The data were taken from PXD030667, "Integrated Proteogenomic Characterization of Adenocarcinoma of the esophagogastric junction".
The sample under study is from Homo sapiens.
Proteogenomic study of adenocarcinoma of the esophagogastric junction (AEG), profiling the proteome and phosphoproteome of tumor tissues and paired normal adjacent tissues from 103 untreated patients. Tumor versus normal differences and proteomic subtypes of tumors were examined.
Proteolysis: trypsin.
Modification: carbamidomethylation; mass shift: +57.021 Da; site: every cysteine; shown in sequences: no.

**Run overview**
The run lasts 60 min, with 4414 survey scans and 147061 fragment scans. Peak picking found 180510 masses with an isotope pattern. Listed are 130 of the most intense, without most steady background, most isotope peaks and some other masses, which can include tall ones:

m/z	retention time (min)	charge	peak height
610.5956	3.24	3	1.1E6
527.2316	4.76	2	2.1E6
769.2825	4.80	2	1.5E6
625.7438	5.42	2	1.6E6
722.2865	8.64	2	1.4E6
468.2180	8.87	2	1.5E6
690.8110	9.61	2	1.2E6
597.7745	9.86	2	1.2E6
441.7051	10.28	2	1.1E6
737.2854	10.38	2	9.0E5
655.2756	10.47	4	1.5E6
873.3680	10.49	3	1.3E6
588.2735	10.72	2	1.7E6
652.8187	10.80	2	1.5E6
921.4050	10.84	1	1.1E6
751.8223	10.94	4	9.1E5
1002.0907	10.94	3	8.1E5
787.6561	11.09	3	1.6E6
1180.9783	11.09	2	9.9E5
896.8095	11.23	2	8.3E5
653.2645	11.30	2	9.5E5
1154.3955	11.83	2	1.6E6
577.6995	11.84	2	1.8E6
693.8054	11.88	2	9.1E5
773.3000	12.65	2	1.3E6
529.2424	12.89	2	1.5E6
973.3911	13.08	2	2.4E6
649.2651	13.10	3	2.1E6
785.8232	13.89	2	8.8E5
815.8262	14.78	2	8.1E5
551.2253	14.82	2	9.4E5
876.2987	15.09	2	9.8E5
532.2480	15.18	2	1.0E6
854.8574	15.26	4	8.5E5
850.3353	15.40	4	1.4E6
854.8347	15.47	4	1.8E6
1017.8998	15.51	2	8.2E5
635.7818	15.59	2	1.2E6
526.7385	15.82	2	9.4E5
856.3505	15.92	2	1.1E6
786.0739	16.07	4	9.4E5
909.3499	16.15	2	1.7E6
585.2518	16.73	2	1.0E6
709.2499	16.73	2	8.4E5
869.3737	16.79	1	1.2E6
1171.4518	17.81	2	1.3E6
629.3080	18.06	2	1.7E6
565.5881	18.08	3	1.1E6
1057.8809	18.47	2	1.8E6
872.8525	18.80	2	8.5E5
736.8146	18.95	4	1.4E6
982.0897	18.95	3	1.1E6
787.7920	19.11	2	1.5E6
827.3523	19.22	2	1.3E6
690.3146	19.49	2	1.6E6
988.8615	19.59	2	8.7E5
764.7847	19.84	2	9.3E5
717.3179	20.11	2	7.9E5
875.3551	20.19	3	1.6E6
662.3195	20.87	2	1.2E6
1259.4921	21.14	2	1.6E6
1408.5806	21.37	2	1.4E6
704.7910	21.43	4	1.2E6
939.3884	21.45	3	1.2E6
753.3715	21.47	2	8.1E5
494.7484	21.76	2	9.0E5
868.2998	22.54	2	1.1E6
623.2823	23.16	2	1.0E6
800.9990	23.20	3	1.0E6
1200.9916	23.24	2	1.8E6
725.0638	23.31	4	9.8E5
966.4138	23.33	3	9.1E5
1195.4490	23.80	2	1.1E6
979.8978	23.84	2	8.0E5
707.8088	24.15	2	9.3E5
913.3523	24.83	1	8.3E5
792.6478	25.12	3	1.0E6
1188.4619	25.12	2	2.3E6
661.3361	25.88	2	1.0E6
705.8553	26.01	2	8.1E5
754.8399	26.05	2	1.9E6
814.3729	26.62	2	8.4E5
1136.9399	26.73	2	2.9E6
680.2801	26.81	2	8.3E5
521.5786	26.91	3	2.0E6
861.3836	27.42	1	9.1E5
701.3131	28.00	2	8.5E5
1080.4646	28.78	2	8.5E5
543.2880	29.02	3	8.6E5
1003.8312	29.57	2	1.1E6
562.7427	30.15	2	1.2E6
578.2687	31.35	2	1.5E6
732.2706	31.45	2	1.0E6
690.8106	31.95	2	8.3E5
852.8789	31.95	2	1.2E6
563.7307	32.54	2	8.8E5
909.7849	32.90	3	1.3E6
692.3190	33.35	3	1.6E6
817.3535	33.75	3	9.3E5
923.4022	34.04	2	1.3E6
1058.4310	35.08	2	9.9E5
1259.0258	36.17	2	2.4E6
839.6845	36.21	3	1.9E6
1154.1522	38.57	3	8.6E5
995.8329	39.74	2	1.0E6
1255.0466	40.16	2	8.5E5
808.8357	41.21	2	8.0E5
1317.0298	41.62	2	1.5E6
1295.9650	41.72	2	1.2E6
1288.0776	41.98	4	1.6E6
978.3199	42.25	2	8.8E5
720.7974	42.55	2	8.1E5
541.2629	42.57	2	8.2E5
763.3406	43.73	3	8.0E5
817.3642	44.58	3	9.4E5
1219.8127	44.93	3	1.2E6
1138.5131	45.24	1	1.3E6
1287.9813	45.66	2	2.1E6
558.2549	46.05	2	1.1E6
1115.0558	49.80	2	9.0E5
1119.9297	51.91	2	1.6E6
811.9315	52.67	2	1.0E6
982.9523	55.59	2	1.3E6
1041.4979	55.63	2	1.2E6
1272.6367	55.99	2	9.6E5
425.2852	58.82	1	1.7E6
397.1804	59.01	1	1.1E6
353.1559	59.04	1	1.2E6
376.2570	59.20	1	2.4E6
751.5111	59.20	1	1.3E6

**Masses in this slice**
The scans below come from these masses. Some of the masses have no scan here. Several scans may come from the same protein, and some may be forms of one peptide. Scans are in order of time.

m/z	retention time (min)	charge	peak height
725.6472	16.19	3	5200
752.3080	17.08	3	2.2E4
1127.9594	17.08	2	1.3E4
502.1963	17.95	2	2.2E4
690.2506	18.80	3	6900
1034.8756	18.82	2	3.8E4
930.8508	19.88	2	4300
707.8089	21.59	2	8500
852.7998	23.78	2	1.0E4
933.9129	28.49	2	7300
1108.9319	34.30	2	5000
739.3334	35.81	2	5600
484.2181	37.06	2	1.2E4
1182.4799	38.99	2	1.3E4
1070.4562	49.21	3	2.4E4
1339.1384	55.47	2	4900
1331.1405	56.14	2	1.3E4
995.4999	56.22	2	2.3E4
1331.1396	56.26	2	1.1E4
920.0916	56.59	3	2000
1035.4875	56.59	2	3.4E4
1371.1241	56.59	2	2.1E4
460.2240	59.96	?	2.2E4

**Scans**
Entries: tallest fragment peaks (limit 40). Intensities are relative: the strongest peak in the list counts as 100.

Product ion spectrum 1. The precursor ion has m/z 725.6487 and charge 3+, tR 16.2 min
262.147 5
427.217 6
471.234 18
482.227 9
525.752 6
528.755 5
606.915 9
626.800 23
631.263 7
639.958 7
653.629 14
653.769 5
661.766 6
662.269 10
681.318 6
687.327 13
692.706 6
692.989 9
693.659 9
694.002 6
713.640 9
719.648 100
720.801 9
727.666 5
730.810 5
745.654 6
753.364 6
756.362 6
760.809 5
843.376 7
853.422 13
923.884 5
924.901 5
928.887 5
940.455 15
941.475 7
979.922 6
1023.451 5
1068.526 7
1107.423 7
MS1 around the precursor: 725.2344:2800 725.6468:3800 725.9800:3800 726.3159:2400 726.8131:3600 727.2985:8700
Top hit: ESLSTHTS[Phospho]PSQSPNSVHGSR (uncertain, 40%) or ESLS[Phospho]THTSPSQSPNSVHGSR (outside chance, 25%) or ESLST[Phospho]HTSPSQSPNSVHGSR (outside chance, 10%) or ES[Phospho]LSTHTSPSQSPNSVHGSR (outside chance, 10%)
The fragments leave the site open.
Protein: Rabenosyn-5 (RBSN, Q9H1K0), if the peptide is right
Interpreted peaks (first sequence):
262.147: y2
427.217: y8++
525.752: y10-H2O++
626.800: y12++
653.629: y18+++
661.766: b12++
662.269: b12++ isotope
692.989: precursor-H3PO4+++
719.648: precursor-H2O+++
756.362: b7
760.809: y14++
853.422: y8
928.887: b17++
940.455: y9
979.922: y18++
1023.451: y19++
1068.526: y10
1107.423: b10

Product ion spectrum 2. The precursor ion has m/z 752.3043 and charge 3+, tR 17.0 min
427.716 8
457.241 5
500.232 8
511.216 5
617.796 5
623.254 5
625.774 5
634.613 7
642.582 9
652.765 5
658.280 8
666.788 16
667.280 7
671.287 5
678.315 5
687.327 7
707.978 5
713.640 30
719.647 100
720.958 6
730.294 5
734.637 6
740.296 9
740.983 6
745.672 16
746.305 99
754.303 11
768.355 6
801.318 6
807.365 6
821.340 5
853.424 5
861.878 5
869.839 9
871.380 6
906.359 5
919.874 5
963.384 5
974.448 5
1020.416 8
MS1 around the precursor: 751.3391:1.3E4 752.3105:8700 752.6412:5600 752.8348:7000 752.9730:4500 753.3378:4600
Top hit: ESLSTHTS[Phospho]PSQS[Phospho]PNSVHGSR (uncertain, 45%) or ESLS[Phospho]THTSPSQS[Phospho]PNSVHGSR (outside chance, 10%) or ESLST[Phospho]HTSPSQS[Phospho]PNSVHGSR (outside chance, 10%)
The fragments leave the site open.
Protein: Rabenosyn-5 (RBSN, Q9H1K0), if the peptide is right
Interpreted peaks (first sequence):
500.232: b5-H2O
617.796: y12-H3PO4++
652.765: b12-H3PO4++
658.280: y12-NH3++
666.788: y12++
719.647: precursor-H3PO4+++
746.305: precursor-H2O+++
853.424: y8
919.874: y16++
963.384: y17++
1020.416: b9

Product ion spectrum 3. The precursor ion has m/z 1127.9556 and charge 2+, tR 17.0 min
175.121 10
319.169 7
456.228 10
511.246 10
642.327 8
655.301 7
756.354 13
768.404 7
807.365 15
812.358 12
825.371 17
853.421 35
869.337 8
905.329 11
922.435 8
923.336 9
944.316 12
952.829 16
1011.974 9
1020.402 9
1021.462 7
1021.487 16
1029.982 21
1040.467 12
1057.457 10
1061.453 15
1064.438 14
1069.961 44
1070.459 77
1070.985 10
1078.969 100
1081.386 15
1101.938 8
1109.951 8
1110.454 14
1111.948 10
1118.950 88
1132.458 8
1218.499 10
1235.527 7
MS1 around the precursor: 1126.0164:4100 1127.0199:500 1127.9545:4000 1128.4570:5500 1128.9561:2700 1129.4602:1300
Top hit: ESLSTHTS[Phospho]PSQS[Phospho]PNSVHGSR (probable, 85%) or ESLSTHTS[Phospho]PS[Phospho]QSPNSVHGSR (outside chance, 5%)
The fragments leave the site open.
Protein: Rabenosyn-5 (RBSN, Q9H1K0)
Interpreted peaks (first sequence):
175.121: y1
319.169: y3
456.228: y4
642.327: y6
655.301: b6
756.354: b7
825.371: b8-H3PO4
853.421: y8
869.337: y15++
905.329: b8-H2O
922.435: b9-H3PO4
923.336: b8
1020.402: b9
1078.969: precursor-H3PO4++
1118.950: precursor-H2O++
1218.499: y11-NH3
1235.527: y11

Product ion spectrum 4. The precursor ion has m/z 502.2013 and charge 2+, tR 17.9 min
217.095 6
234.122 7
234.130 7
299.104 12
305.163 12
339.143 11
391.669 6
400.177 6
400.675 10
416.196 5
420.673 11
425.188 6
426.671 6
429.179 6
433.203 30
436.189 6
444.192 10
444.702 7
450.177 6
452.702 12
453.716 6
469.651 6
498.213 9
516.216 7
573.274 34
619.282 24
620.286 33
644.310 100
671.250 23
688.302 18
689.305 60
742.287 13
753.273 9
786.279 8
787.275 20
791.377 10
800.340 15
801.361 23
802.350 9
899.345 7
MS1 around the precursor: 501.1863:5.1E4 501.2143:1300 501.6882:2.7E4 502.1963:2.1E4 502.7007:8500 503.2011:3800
Top hit: NFAS[Phospho]GHYK (probable, 90%)
Protein: Annexin A10 (ANXA10, Q9UJ72)
Interpreted peaks:
234.122: a2
305.163: a3
573.274: y5-H3PO4
644.310: y6-H3PO4
671.250: y5
742.287: y6
791.377: y7-H3PO4

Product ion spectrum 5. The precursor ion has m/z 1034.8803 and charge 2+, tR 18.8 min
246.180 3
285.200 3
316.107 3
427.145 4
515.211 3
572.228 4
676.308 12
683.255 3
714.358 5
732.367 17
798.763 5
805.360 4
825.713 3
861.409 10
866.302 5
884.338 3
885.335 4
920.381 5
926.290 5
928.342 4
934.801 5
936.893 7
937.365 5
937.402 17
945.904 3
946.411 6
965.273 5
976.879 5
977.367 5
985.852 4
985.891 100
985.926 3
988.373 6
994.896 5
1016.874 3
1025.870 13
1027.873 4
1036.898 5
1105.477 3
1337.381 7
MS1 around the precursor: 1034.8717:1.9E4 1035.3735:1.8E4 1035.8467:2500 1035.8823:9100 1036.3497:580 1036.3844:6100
Top hit: KRS[Phospho]DDS[Phospho]DEDEPCAISGK (probable, 90%)
Protein: Rho GTPase-activating protein 7 (DLC1, Q96QB1)
Interpreted peaks:
285.200: b2
714.358: y7-H2O
732.367: y7
861.409: y8
866.302: b7-H3PO4
985.891: precursor-H3PO4++
1025.870: precursor-H2O++
1105.477: y10
1337.381: b10

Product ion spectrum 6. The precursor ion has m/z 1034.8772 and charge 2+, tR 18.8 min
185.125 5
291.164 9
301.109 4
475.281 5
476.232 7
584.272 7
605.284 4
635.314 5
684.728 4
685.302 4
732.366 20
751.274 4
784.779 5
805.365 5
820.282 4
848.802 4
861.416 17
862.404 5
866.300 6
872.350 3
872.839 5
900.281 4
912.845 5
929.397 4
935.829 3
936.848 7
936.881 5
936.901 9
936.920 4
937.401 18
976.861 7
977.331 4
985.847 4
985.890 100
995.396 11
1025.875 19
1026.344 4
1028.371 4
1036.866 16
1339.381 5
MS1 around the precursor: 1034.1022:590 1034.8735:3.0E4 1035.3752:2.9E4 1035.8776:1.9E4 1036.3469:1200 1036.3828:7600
Top hit: KRS[Phospho]DDS[Phospho]DEDEPCAISGK (secure, 99%)
Protein: Rho GTPase-activating protein 7 (DLC1, Q96QB1)
Interpreted peaks:
291.164: y3
475.281: y5
584.272: b5-H3PO4
635.314: y6
732.366: y7
751.274: b6-H3PO4
861.416: y8
866.300: b7-H3PO4
985.890: precursor-H3PO4++
1025.875: precursor-H2O++

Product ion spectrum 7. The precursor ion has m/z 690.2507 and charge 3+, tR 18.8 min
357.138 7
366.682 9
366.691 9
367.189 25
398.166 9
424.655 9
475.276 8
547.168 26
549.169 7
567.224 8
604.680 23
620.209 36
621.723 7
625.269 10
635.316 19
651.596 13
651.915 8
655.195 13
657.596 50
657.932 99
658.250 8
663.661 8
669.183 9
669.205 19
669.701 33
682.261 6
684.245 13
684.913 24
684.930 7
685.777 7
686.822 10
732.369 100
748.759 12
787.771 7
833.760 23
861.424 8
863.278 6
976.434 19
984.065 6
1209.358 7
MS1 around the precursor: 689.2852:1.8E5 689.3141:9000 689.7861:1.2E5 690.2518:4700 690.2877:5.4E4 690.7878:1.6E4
The same neutral mass as scan 6, in a different charge state and at about the same time. Recurring here: scan 6's y6, y7 and y8.
Top hit: KRS[Phospho]DDS[Phospho]DEDEPCAISGK (probable, 90%)
Protein: Rho GTPase-activating protein 7 (DLC1, Q96QB1)
Interpreted peaks:
366.691: y7++
547.168: b8++
567.224: b4
604.680: b9++
620.209: b10-H3PO4++
635.316: y6
657.596: precursor-H3PO4+++
657.932: precursor-H3PO4+++ isotope
669.205: b10++
682.261: b5
684.245: precursor-H2O+++
732.369: y7
748.759: b12-H3PO4++
861.424: y8
976.434: y9

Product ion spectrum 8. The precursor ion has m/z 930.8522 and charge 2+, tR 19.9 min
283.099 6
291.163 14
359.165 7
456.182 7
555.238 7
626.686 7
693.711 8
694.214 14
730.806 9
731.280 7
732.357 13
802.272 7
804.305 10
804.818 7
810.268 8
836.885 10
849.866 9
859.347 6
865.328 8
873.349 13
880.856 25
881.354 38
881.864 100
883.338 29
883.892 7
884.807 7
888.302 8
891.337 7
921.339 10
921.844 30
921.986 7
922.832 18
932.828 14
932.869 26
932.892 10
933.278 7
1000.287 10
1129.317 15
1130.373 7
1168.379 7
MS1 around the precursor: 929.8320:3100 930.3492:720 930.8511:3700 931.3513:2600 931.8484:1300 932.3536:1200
Top hit: RSDDS[Phospho]DEDEPCAISGK (uncertain, 50%) or RS[Phospho]DDSDEDEPCAISGK (uncertain, 40%)
The fragments leave the site open.
Protein: Rho GTPase-activating protein 7 (DLC1, Q96QB1)
Interpreted peaks (first sequence):
291.163: y3
359.165: b3
456.182: b4-H2O
693.711: b11++
732.357: y7
881.864: precursor-H3PO4++
921.844: precursor-H2O++
1000.287: b8
1129.317: b9

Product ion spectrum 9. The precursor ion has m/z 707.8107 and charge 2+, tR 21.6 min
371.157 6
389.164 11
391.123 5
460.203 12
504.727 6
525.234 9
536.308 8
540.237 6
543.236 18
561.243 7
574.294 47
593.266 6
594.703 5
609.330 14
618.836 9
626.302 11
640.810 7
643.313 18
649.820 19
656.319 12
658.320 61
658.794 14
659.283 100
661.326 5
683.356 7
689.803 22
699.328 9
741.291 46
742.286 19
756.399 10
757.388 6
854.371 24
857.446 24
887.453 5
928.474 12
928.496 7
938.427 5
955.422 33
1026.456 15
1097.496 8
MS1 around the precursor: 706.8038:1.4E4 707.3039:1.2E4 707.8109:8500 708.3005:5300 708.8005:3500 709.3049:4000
Top hit: ETSAATLS[Phospho]PGASSR (probable, 90%)
Protein: Testis-expressed protein 264 (TEX264, Q9Y6I9)
Interpreted peaks:
389.164: b4
460.203: b5
504.727: y10-H2O++
543.236: b6-H2O
561.243: b6
574.294: y6
643.313: y7-H3PO4
656.319: b7-H2O
741.291: y7
756.399: y8-H3PO4
854.371: y8
857.446: y9-H3PO4
928.474: y10-H3PO4
955.422: y9
1026.456: y10
1097.496: y11

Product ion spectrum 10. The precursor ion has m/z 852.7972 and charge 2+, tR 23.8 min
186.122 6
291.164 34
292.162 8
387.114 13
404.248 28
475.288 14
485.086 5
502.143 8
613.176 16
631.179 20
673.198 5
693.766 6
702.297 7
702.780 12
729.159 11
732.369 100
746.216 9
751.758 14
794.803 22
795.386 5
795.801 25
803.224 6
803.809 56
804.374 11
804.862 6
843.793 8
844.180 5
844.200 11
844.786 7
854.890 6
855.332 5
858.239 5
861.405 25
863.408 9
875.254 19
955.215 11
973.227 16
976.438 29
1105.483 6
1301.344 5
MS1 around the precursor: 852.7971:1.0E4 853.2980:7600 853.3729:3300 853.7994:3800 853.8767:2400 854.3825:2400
Relative to scan 7, the neutral mass is about 364.15 Da lighter. Shared peaks include that scan's y7, y8 and y9.
Top hit: SDDS[Phospho]DEDEPCAISGK (probable, 90%) or S[Phospho]DDSDEDEPCAISGK (outside chance, 5%)
The fragments leave the site open.
Protein: Rho GTPase-activating protein 7 (DLC1, Q96QB1)
Interpreted peaks (first sequence):
186.122: y2-H2O
291.164: y3
387.114: b4-H3PO4
404.248: y4
475.288: y5
485.086: b4
502.143: b5-H3PO4
631.179: b6-H3PO4
702.780: y13-H3PO4++
729.159: b6
732.369: y7
746.216: b7-H3PO4
751.758: y13++
803.809: precursor-H3PO4++
843.793: precursor-H2O++
844.180: b7
861.405: y8
875.254: b8-H3PO4
955.215: b8-H2O
973.227: b8
976.438: y9
1105.483: y10
1301.344: b11

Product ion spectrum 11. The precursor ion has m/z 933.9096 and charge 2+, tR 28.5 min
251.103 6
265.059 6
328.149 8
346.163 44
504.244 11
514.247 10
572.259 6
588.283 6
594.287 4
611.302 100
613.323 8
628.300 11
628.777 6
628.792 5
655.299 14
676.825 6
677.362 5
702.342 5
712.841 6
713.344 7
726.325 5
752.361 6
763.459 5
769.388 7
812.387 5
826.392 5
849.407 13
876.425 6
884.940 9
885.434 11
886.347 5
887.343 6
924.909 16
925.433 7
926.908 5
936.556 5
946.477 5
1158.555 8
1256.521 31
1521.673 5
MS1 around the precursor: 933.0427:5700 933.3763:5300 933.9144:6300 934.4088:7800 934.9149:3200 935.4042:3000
Top hit: KQDAET[Phospho]PPPPDPPAPET (secure, 99%)
Protein: Proline and serine-rich protein 2 (PROSER2, Q86WR7)
Interpreted peaks:
328.149: y3-H2O
346.163: y3
504.244: internal PPPPD
514.247: y5
572.259: b5
611.302: y6
628.300: b12-H3PO4++
655.299: b6-H3PO4
676.825: b13-H3PO4++
726.325: y7
752.361: b7-H3PO4
849.407: b8-H3PO4
884.940: precursor-H3PO4++
885.434: precursor-H3PO4++ isotope
924.909: precursor-H2O++
946.477: b9-H3PO4
1158.555: b11-H3PO4
1256.521: b11
1521.673: b14

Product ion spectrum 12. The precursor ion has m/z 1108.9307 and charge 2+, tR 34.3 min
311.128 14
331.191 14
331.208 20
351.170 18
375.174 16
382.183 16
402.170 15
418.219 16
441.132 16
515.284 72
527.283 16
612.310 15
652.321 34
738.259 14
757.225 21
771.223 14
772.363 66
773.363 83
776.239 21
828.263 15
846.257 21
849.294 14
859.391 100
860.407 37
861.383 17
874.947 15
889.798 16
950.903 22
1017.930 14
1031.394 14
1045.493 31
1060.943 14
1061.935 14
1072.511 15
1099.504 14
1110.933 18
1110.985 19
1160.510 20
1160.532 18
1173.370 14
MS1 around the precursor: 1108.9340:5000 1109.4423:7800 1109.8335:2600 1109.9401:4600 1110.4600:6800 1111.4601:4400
Top hit: SDEGDSDS[Phospho]ALDSVSPCPSSPK (uncertain, 55%) or SDEGDS[Phospho]DSALDSVSPCPSSPK (outside chance, 20%) or S[Phospho]DEGDSDSALDSVSPCPSSPK (outside chance, 15%)
The fragments leave the site open.
Protein: Rho GTPase-activating protein 7 (DLC1, Q96QB1)
Interpreted peaks (first sequence):
515.284: y5
772.363: y7
859.391: y8
1045.493: y10
1160.532: y11

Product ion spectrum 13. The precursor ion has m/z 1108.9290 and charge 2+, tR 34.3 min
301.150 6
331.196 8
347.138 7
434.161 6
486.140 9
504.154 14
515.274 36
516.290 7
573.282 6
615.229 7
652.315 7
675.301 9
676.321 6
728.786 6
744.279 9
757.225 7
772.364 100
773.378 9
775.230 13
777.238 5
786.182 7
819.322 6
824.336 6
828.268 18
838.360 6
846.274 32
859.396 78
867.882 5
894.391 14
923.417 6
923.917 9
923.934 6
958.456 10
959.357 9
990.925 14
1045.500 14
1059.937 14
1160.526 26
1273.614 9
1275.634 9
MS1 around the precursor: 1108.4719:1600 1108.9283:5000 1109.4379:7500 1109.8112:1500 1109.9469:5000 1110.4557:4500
Top hit: SDEGDS[Phospho]DSALDSVSPCPSSPK (uncertain, 50%) or SDEGDSDS[Phospho]ALDSVSPCPSSPK (uncertain, 40%) or S[Phospho]DEGDSDSALDSVSPCPSSPK (outside chance, 5%)
The fragments leave the site open.
Protein: Rho GTPase-activating protein 7 (DLC1, Q96QB1)
Interpreted peaks (first sequence):
331.196: y3
486.140: b5-H2O
504.154: b5
515.274: y5
675.301: y6
772.364: y7
775.230: b8-H3PO4
786.182: b7
846.274: b9-H3PO4
859.396: y8
894.391: y18-H3PO4++
958.456: y9
959.357: b10-H3PO4
1045.500: y10
1059.937: precursor-H3PO4++
1160.526: y11
1273.614: y12

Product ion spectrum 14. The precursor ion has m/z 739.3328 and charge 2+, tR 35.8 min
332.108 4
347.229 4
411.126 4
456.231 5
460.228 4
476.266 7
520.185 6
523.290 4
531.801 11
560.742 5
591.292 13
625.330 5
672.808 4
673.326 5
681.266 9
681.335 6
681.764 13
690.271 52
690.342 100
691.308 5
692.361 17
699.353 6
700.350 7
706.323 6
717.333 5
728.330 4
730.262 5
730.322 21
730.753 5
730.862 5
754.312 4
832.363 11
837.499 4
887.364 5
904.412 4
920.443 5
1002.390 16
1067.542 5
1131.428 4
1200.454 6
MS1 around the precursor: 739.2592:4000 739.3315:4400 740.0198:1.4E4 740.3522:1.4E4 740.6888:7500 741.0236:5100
Top hit: SRS[Phospho]FTLDDESLK (uncertain, 50%) or S[Phospho]RSFTLDDESLK (uncertain, 45%)
The fragments leave the site open.
Protein: Proline and serine-rich protein 2 (PROSER2, Q86WR7)
Interpreted peaks (first sequence):
332.108: internal DES
347.229: y3
460.228: b4-H3PO4
476.266: y4
560.742: b10-H3PO4++
591.292: y5
690.342: precursor-H3PO4++
706.323: y6
730.322: precursor-H2O++
887.364: b7
904.412: b8-H3PO4
920.443: y8
1002.390: b8
1067.542: y9
1131.428: b9
1200.454: b10-H2O

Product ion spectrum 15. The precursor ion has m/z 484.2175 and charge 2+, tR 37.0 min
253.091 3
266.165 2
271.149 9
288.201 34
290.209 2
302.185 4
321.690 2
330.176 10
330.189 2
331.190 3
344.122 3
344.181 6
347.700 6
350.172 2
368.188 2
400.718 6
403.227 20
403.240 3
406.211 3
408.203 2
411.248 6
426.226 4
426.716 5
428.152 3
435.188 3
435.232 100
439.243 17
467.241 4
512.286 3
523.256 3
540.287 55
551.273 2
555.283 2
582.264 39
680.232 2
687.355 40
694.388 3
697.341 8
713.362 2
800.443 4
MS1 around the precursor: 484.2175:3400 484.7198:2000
Top hit: S[Phospho]LFHDIR (secure, 99%)
Protein: Annexin A10 (ANXA10, Q9UJ72)
Interpreted peaks:
253.091: a2
288.201: y2
330.176: b3-H3PO4
344.181: y5++
400.718: y6++
403.227: y3
428.152: b3
435.232: precursor-H3PO4++
467.241: b4-H3PO4
523.256: y4-NH3
540.287: y4
582.264: b5-H3PO4
680.232: b5
687.355: y5
800.443: y6

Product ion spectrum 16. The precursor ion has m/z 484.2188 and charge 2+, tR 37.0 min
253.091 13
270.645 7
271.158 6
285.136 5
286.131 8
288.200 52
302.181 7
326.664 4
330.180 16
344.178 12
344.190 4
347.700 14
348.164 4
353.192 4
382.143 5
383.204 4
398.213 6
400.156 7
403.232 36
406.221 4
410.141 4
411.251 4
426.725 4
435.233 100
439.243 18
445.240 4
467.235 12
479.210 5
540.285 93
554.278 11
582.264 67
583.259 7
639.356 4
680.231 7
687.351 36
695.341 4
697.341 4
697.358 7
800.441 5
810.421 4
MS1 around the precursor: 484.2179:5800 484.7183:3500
The same precursor as scan 15 and at about the same time. Shared peaks include scan 15's b5, y2, y3, y4, y5, y5++ and y6.
Top hit: S[Phospho]LFHDIR (secure, 99%)
Protein: Annexin A10 (ANXA10, Q9UJ72)
Interpreted peaks:
253.091: a2
270.645: y4++
288.200: y2
330.180: b3-H3PO4
344.178: y5++
398.213: internal LFH
400.156: a3
403.232: y3
410.141: b3-H2O
435.233: precursor-H3PO4++
467.235: b4-H3PO4
540.285: y4
582.264: b5-H3PO4
680.231: b5
687.351: y5
695.341: b6-H3PO4
800.441: y6

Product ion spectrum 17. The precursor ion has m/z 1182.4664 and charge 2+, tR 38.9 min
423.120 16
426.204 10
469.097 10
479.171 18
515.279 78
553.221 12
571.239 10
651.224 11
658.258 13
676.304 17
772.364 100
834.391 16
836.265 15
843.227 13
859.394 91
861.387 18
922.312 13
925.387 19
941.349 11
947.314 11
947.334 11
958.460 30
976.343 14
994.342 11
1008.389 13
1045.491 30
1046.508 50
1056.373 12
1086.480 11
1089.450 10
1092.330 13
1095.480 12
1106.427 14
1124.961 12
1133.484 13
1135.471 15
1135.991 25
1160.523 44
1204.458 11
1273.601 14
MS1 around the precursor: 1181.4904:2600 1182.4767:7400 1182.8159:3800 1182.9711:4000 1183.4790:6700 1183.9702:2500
Top hit: FSDEGDSDS[Phospho]ALDSVSPCPSSPK (uncertain, 50%) or FSDEGDS[Phospho]DSALDSVSPCPSSPK (outside chance, 35%)
The fragments leave the site open.
Protein: Rho GTPase-activating protein 7 (DLC1, Q96QB1)
Interpreted peaks (first sequence):
479.171: b4
515.279: y5
651.224: b6
772.364: y7
859.394: y8
922.312: b9-H3PO4
958.460: y9
1045.491: y10
1106.427: b11-H3PO4
1133.484: precursor-H3PO4++
1160.523: y11
1273.601: y12

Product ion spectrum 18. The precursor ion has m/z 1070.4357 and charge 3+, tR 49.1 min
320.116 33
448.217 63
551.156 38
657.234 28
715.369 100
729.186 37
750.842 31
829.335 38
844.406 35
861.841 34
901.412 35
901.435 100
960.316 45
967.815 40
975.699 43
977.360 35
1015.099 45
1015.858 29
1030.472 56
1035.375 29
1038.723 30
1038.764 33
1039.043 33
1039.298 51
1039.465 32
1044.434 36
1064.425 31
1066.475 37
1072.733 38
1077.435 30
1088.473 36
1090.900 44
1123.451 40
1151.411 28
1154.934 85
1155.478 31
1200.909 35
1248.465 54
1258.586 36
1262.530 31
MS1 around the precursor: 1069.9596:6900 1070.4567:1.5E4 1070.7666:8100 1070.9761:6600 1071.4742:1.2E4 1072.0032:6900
Top hit: S[Phospho]EHSYSESGASGSSFEELDLEGEGPLGESR (outside chance, 15%) or SEHS[Phospho]YSESGASGSSFEELDLEGEGPLGESR (outside chance, 10%) or SEHSYS[Phospho]ESGASGSSFEELDLEGEGPLGESR (outside chance, 10%) or SEHSYSES[Phospho]GASGSSFEELDLEGEGPLGESR (outside chance, 5%)
The fragments leave the site open.
Protein: Testis-expressed protein 264 (TEX264, Q9Y6I9), if the peptide is right
Interpreted peaks (first sequence):
448.217: y4
715.369: y7
844.406: y8
901.435: y9
1030.472: y10
1039.465: y20-NH3++
1064.425: precursor-H2O+++
1154.934: b21++
1248.465: b13-H3PO4
1258.586: y12

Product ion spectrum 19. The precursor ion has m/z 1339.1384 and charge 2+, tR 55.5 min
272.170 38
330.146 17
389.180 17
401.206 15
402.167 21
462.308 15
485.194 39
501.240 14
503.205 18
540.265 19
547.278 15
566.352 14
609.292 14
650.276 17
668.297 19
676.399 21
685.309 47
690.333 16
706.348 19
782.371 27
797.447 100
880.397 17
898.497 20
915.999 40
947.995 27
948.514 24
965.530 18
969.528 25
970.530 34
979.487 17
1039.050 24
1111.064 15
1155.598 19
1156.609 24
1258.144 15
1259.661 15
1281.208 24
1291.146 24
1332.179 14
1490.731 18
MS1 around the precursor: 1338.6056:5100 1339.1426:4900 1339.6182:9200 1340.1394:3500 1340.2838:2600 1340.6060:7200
Top hit: TNSAEVT[Phospho]PPVLSVM[Oxidation]GEATPVSIEPR (probable, 85%)
Protein: Mitotic deacetylase-associated SANT domain protein (MIDEAS, Q6PJG2)
Interpreted peaks:
272.170: y2
401.206: y3
485.194: b5-H2O
503.205: b5
685.309: b7-H3PO4
782.371: b8-H3PO4
797.447: y7
898.497: y8
915.999: y18-CH4SO++
947.995: y18++
969.528: y9
1039.050: y20-H3PO4++
1155.598: y11
1156.609: y11 isotope

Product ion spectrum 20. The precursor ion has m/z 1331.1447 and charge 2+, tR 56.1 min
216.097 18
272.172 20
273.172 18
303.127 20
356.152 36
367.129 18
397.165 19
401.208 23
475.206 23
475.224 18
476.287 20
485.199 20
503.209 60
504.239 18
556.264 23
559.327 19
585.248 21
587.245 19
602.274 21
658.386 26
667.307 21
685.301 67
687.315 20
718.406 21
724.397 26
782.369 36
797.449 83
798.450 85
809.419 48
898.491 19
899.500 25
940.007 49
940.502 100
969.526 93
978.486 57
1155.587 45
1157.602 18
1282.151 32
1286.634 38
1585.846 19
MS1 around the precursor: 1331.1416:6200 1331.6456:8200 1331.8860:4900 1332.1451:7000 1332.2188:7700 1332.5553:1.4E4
Compared with scan 19, the neutral mass is about 15.99 Da lighter. The peaks in common include scan 19's b5, y2, y3, y7, y8, y9 and y11. Moved by the same mass, divided by the ion's charge: scan 19's y18++ to 940.007.
Top hit: TNSAEVT[Phospho]PPVLSVMGEATPVSIEPR (probable, 95%) or TNSAEVTPPVLS[Phospho]VMGEATPVSIEPR (outside chance, 5%)
The fragments leave the site open.
Protein: Mitotic deacetylase-associated SANT domain protein (MIDEAS, Q6PJG2)
Interpreted peaks (first sequence):
216.097: b2
272.172: y2
303.127: b3
356.152: b4-H2O
401.208: y3
485.199: b5-H2O
503.209: b5
585.248: b6-NH3
602.274: b6
685.301: b7-H3PO4
782.369: b8-H3PO4
797.449: y7
798.450: y7 isotope
898.491: y8
940.007: y18++
940.502: y18++ isotope
969.526: y9
978.486: b10-H3PO4
1155.587: y11
1282.151: precursor-H3PO4++
1286.634: y12
1585.846: y15

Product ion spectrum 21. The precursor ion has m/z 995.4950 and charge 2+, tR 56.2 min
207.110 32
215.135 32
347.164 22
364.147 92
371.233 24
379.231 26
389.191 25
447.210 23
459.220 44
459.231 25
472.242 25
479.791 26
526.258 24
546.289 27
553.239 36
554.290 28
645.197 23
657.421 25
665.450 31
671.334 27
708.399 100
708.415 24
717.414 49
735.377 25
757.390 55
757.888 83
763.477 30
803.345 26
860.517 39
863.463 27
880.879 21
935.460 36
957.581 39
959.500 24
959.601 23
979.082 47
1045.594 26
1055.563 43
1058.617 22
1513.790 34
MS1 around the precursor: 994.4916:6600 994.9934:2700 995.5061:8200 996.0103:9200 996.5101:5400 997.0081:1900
Top hit: SFELPPYTPPPILS[Phospho]PVR (probable, 90%)
Protein: Mitotic deacetylase-associated SANT domain protein (MIDEAS, Q6PJG2)
Interpreted peaks:
207.110: a2
364.147: b3
371.233: y3
459.220: b4-H2O
671.334: b6
708.399: y13-H3PO4++
757.390: y13++
757.888: y13++ isotope
763.477: y7-H3PO4
860.517: y8-H3PO4
935.460: b8
957.581: y9-H3PO4
1055.563: y9
1058.617: y10-H3PO4
1513.790: y13

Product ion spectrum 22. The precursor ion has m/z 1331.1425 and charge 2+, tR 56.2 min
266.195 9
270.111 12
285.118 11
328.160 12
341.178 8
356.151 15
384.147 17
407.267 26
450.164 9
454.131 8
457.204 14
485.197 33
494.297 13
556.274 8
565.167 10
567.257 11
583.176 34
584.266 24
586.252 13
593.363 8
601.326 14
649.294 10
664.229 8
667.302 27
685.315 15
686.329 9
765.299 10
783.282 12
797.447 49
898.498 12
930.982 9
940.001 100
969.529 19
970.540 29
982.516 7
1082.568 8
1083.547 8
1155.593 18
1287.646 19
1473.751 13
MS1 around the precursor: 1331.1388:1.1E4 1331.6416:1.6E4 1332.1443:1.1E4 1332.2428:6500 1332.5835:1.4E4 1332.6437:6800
The same precursor as scan 20 and at about the same time. A modification may sit on another residue here, which would move the fragments between the two sites. Shared peaks include scan 20's y7, y8, y9, y11 and y18++.
Top hit: TNS[Phospho]AEVTPPVLSVMGEATPVSIEPR (favoured, 75%) or T[Phospho]NSAEVTPPVLSVMGEATPVSIEPR (outside chance, 15%)
The fragments leave the site open.
Protein: Mitotic deacetylase-associated SANT domain protein (MIDEAS, Q6PJG2)
Interpreted peaks (first sequence):
285.118: b3-H3PO4
356.151: b4-H3PO4
454.131: b4
485.197: b5-H3PO4
494.297: internal PPVLS
565.167: b5-H2O
583.176: b5
584.266: b6-H3PO4
593.363: internal PPVLSV
601.326: y5
664.229: b6-H2O
685.315: b7-H3PO4
783.282: b7
797.447: y7
898.498: y8
930.982: y18-H2O++
940.001: y18++
969.529: y9
1155.593: y11

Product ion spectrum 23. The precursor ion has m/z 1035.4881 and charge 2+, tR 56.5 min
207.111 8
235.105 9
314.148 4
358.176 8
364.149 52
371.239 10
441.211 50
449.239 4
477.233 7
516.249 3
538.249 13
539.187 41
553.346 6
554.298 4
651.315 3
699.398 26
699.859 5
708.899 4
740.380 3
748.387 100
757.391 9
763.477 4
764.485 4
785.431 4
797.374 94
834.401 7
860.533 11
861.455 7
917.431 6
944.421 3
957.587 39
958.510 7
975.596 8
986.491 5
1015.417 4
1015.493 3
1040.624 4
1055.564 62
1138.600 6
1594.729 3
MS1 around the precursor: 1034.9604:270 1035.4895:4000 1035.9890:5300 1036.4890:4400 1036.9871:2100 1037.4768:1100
Compared with scan 21, this peptide measures about 79.99 Da heavier. The peaks in common include that scan's b3, y3 and y9. Shifted by that mass, divided by the ion's charge: that scan's y13++ to 797.374.
Top hit: SFELPPYT[Phospho]PPPILS[Phospho]PVR (secure, 99%)
Protein: Mitotic deacetylase-associated SANT domain protein (MIDEAS, Q6PJG2)
Interpreted peaks:
207.111: a2
235.105: b2
358.176: internal PPY
364.149: b3
371.239: y3
449.239: a4
477.233: b4
539.187: internal PPYT[Phospho]
553.346: y5-H3PO4
651.315: y5
699.859: y12-H3PO4++
748.387: y13-H3PO4++
763.477: y7-H3PO4
797.374: y13++
834.401: b7
860.533: y8-H3PO4
861.455: y7
917.431: b8-H3PO4
957.587: y9-H3PO4
958.510: y8
986.491: precursor-H3PO4++
1015.417: b8
1055.564: y9
1138.600: y10-H3PO4

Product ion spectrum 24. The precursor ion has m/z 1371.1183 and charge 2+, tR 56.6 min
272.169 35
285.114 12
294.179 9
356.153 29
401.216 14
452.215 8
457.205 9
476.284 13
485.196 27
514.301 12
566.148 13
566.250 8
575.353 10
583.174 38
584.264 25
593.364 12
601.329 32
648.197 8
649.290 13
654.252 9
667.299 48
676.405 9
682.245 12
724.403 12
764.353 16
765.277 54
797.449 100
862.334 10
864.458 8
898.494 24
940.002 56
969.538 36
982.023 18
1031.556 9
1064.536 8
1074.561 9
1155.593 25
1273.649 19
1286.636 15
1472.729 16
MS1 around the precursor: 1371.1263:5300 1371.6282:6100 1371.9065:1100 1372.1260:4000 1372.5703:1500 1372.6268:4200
Compared with scan 20, the neutral mass is about 79.95 Da heavier. Shared peaks include scan 20's y2, y3, y7, y8, y9, y11, y12 and y18++.
Top hit: TNS[Phospho]AEVT[Phospho]PPVLSVMGEATPVSIEPR (uncertain, 50%) or T[Phospho]NSAEVT[Phospho]PPVLSVMGEATPVSIEPR (uncertain, 45%)
The fragments leave the site open.
Protein: Mitotic deacetylase-associated SANT domain protein (MIDEAS, Q6PJG2)
Interpreted peaks (first sequence):
272.169: y2
285.114: b3-H3PO4
294.179: internal PPV
356.153: b4-H3PO4
401.216: y3
485.196: b5-H3PO4
514.301: y4
566.148: b5-NH3
583.174: b5
584.264: b6-H3PO4
593.364: internal PPVLSV
601.329: y5
654.252: a6
682.245: b6
765.277: b7-H3PO4
797.449: y7
862.334: b8-H3PO4
898.494: y8
940.002: y18++
969.538: y9
1155.593: y11
1286.636: y12
1472.729: y14

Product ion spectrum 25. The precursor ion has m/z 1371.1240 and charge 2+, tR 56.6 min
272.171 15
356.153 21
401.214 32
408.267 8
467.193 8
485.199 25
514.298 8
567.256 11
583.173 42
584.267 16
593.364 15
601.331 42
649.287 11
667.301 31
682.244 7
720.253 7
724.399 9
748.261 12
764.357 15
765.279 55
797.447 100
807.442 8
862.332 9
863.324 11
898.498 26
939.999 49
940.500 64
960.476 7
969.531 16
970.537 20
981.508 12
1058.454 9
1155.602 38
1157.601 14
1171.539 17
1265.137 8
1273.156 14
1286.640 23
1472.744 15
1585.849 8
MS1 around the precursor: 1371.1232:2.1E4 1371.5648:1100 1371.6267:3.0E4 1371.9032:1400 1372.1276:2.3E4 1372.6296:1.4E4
Compared with scan 20, this peptide measures about 79.96 Da heavier. The peaks in common include that scan's y2, y3, y7, y8, y9, y11, y12 and y18++. Moved by the same mass: that scan's b5 to 583.173, b6 to 682.244.
Top hit: T[Phospho]NSAEVT[Phospho]PPVLSVMGEATPVSIEPR (favoured, 65%) or TNS[Phospho]AEVT[Phospho]PPVLSVMGEATPVSIEPR (outside chance, 35%)
The fragments leave the site open.
Protein: Mitotic deacetylase-associated SANT domain protein (MIDEAS, Q6PJG2)
Interpreted peaks (first sequence):
272.171: y2
356.153: b4-H3PO4
401.214: y3
485.199: b5-H3PO4
514.298: y4
583.173: b5
584.267: b6-H3PO4
593.364: internal PPVLSV
601.331: y5
682.244: b6
765.279: b7-H3PO4
797.447: y7
862.332: b8-H3PO4
898.498: y8
939.999: y18++
940.500: y18++ isotope
969.531: y9
1058.454: b10-H3PO4
1155.602: y11
1171.539: b11-H3PO4
1286.640: y12
1472.744: y14

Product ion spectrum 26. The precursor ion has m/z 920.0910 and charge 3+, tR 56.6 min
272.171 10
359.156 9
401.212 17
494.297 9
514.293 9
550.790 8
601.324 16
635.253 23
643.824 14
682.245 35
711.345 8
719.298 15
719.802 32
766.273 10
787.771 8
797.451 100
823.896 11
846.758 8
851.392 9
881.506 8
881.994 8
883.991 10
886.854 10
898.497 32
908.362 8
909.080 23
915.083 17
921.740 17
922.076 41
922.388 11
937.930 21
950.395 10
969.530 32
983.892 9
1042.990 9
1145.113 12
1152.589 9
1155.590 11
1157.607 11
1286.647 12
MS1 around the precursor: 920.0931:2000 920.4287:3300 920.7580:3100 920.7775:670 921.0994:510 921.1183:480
Top hit: TNS[Phospho]AEVTPPVLS[Phospho]VM[Oxidation]GEATPVSIEPR with an M+1 precursor (outside chance, 20%) or TNS[Phospho]AEVT[Phospho]PPVLSVM[Oxidation]GEATPVSIEPR with an M+1 precursor (outside chance, 20%) or T[Phospho]NSAEVT[Phospho]PPVLSVM[Oxidation]GEATPVSIEPR with an M+1 precursor (outside chance, 15%) or TNSAEVT[Phospho]PPVLS[Phospho]VM[Oxidation]GEATPVSIEPR with an M+1 precursor (outside chance, 15%)
The fragments leave the site open.
Protein: Mitotic deacetylase-associated SANT domain protein (MIDEAS, Q6PJG2), if the peptide is right
Interpreted peaks (first sequence):
272.171: y2
359.156: internal GEAT
401.212: y3
514.293: y4
601.324: y5
682.245: b6
766.273: b7-NH3
797.451: y7
898.497: y8
969.530: y9
1155.590: y11

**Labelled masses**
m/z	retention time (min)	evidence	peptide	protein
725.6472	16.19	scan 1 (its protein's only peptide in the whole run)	ESLSTHTS[Phospho]PSQSPNSVHGSR (only a guess)	RBSN, if the peptide is right (rests on one peptide)
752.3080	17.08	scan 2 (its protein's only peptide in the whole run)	ESLSTHTS[Phospho]PSQS[Phospho]PNSVHGSR (only a guess)	RBSN, if the peptide is right (rests on one peptide)
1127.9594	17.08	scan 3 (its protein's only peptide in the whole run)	ESLSTHTS[Phospho]PSQS[Phospho]PNSVHGSR (site uncertain)	RBSN (rests on one peptide)
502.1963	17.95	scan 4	NFAS[Phospho]GHYK	ANXA10
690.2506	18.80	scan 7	KRS[Phospho]DDS[Phospho]DEDEPCAISGK	DLC1
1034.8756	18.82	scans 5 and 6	KRS[Phospho]DDS[Phospho]DEDEPCAISGK	DLC1
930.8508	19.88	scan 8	RSDDS[Phospho]DEDEPCAISGK (site uncertain)	DLC1
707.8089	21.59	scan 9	ETSAATLS[Phospho]PGASSR	TEX264
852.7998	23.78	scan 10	SDDS[Phospho]DEDEPCAISGK (site uncertain)	DLC1
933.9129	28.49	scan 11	KQDAET[Phospho]PPPPDPPAPET	PROSER2
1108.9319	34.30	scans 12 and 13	SDEGDSDS[Phospho]ALDSVSPCPSSPK (site uncertain)	DLC1
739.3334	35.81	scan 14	SRS[Phospho]FTLDDESLK (site uncertain)	PROSER2
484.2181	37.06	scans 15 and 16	S[Phospho]LFHDIR	ANXA10
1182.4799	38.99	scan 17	FSDEGDSDS[Phospho]ALDSVSPCPSSPK (site uncertain)	DLC1
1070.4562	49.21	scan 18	S[Phospho]EHSYSESGASGSSFEELDLEGEGPLGESR (only a guess)	TEX264, if the peptide is right
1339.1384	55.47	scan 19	TNSAEVT[Phospho]PPVLSVM[Oxidation]GEATPVSIEPR	MIDEAS
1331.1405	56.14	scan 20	TNSAEVT[Phospho]PPVLSVMGEATPVSIEPR (site uncertain)	MIDEAS
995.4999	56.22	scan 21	SFELPPYTPPPILS[Phospho]PVR	MIDEAS
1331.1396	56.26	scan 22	TNS[Phospho]AEVTPPVLSVMGEATPVSIEPR (site uncertain)	MIDEAS
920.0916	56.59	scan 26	TNS[Phospho]AEVTPPVLS[Phospho]VM[Oxidation]GEATPVSIEPR with an M+1 precursor (only a guess)	MIDEAS, if the peptide is right
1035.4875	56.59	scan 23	SFELPPYT[Phospho]PPPILS[Phospho]PVR	MIDEAS
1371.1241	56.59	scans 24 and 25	T[Phospho]NSAEVT[Phospho]PPVLSVMGEATPVSIEPR (site uncertain)	MIDEAS
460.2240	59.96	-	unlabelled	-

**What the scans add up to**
- Scans 4, 15 and 16: 2 peptides of Annexin A10 (ANXA10, Q9UJ72). These scans cover residues 296-310 of its 324 residues.
- Scans 5, 6, 7, 8, 10, 12, 13 and 17: 5 peptides of Rho GTPase-activating protein 7 (DLC1, Q96QB1). These scans cover residues 521-537 and 927-948 of its 1528 residues.
- Scans 11 and 14: 2 peptides of Proline and serine-rich protein 2 (PROSER2, Q86WR7). These scans cover residues 41-52 and 141-157 of its 435 residues.
- Scans 19, 20, 21, 22, 23, 24 and 25: 2 peptides of Mitotic deacetylase-associated SANT domain protein (MIDEAS, Q6PJG2). These scans cover residues 648-664 and 698-722 of its 1045 residues. Scan 26 may belong here too.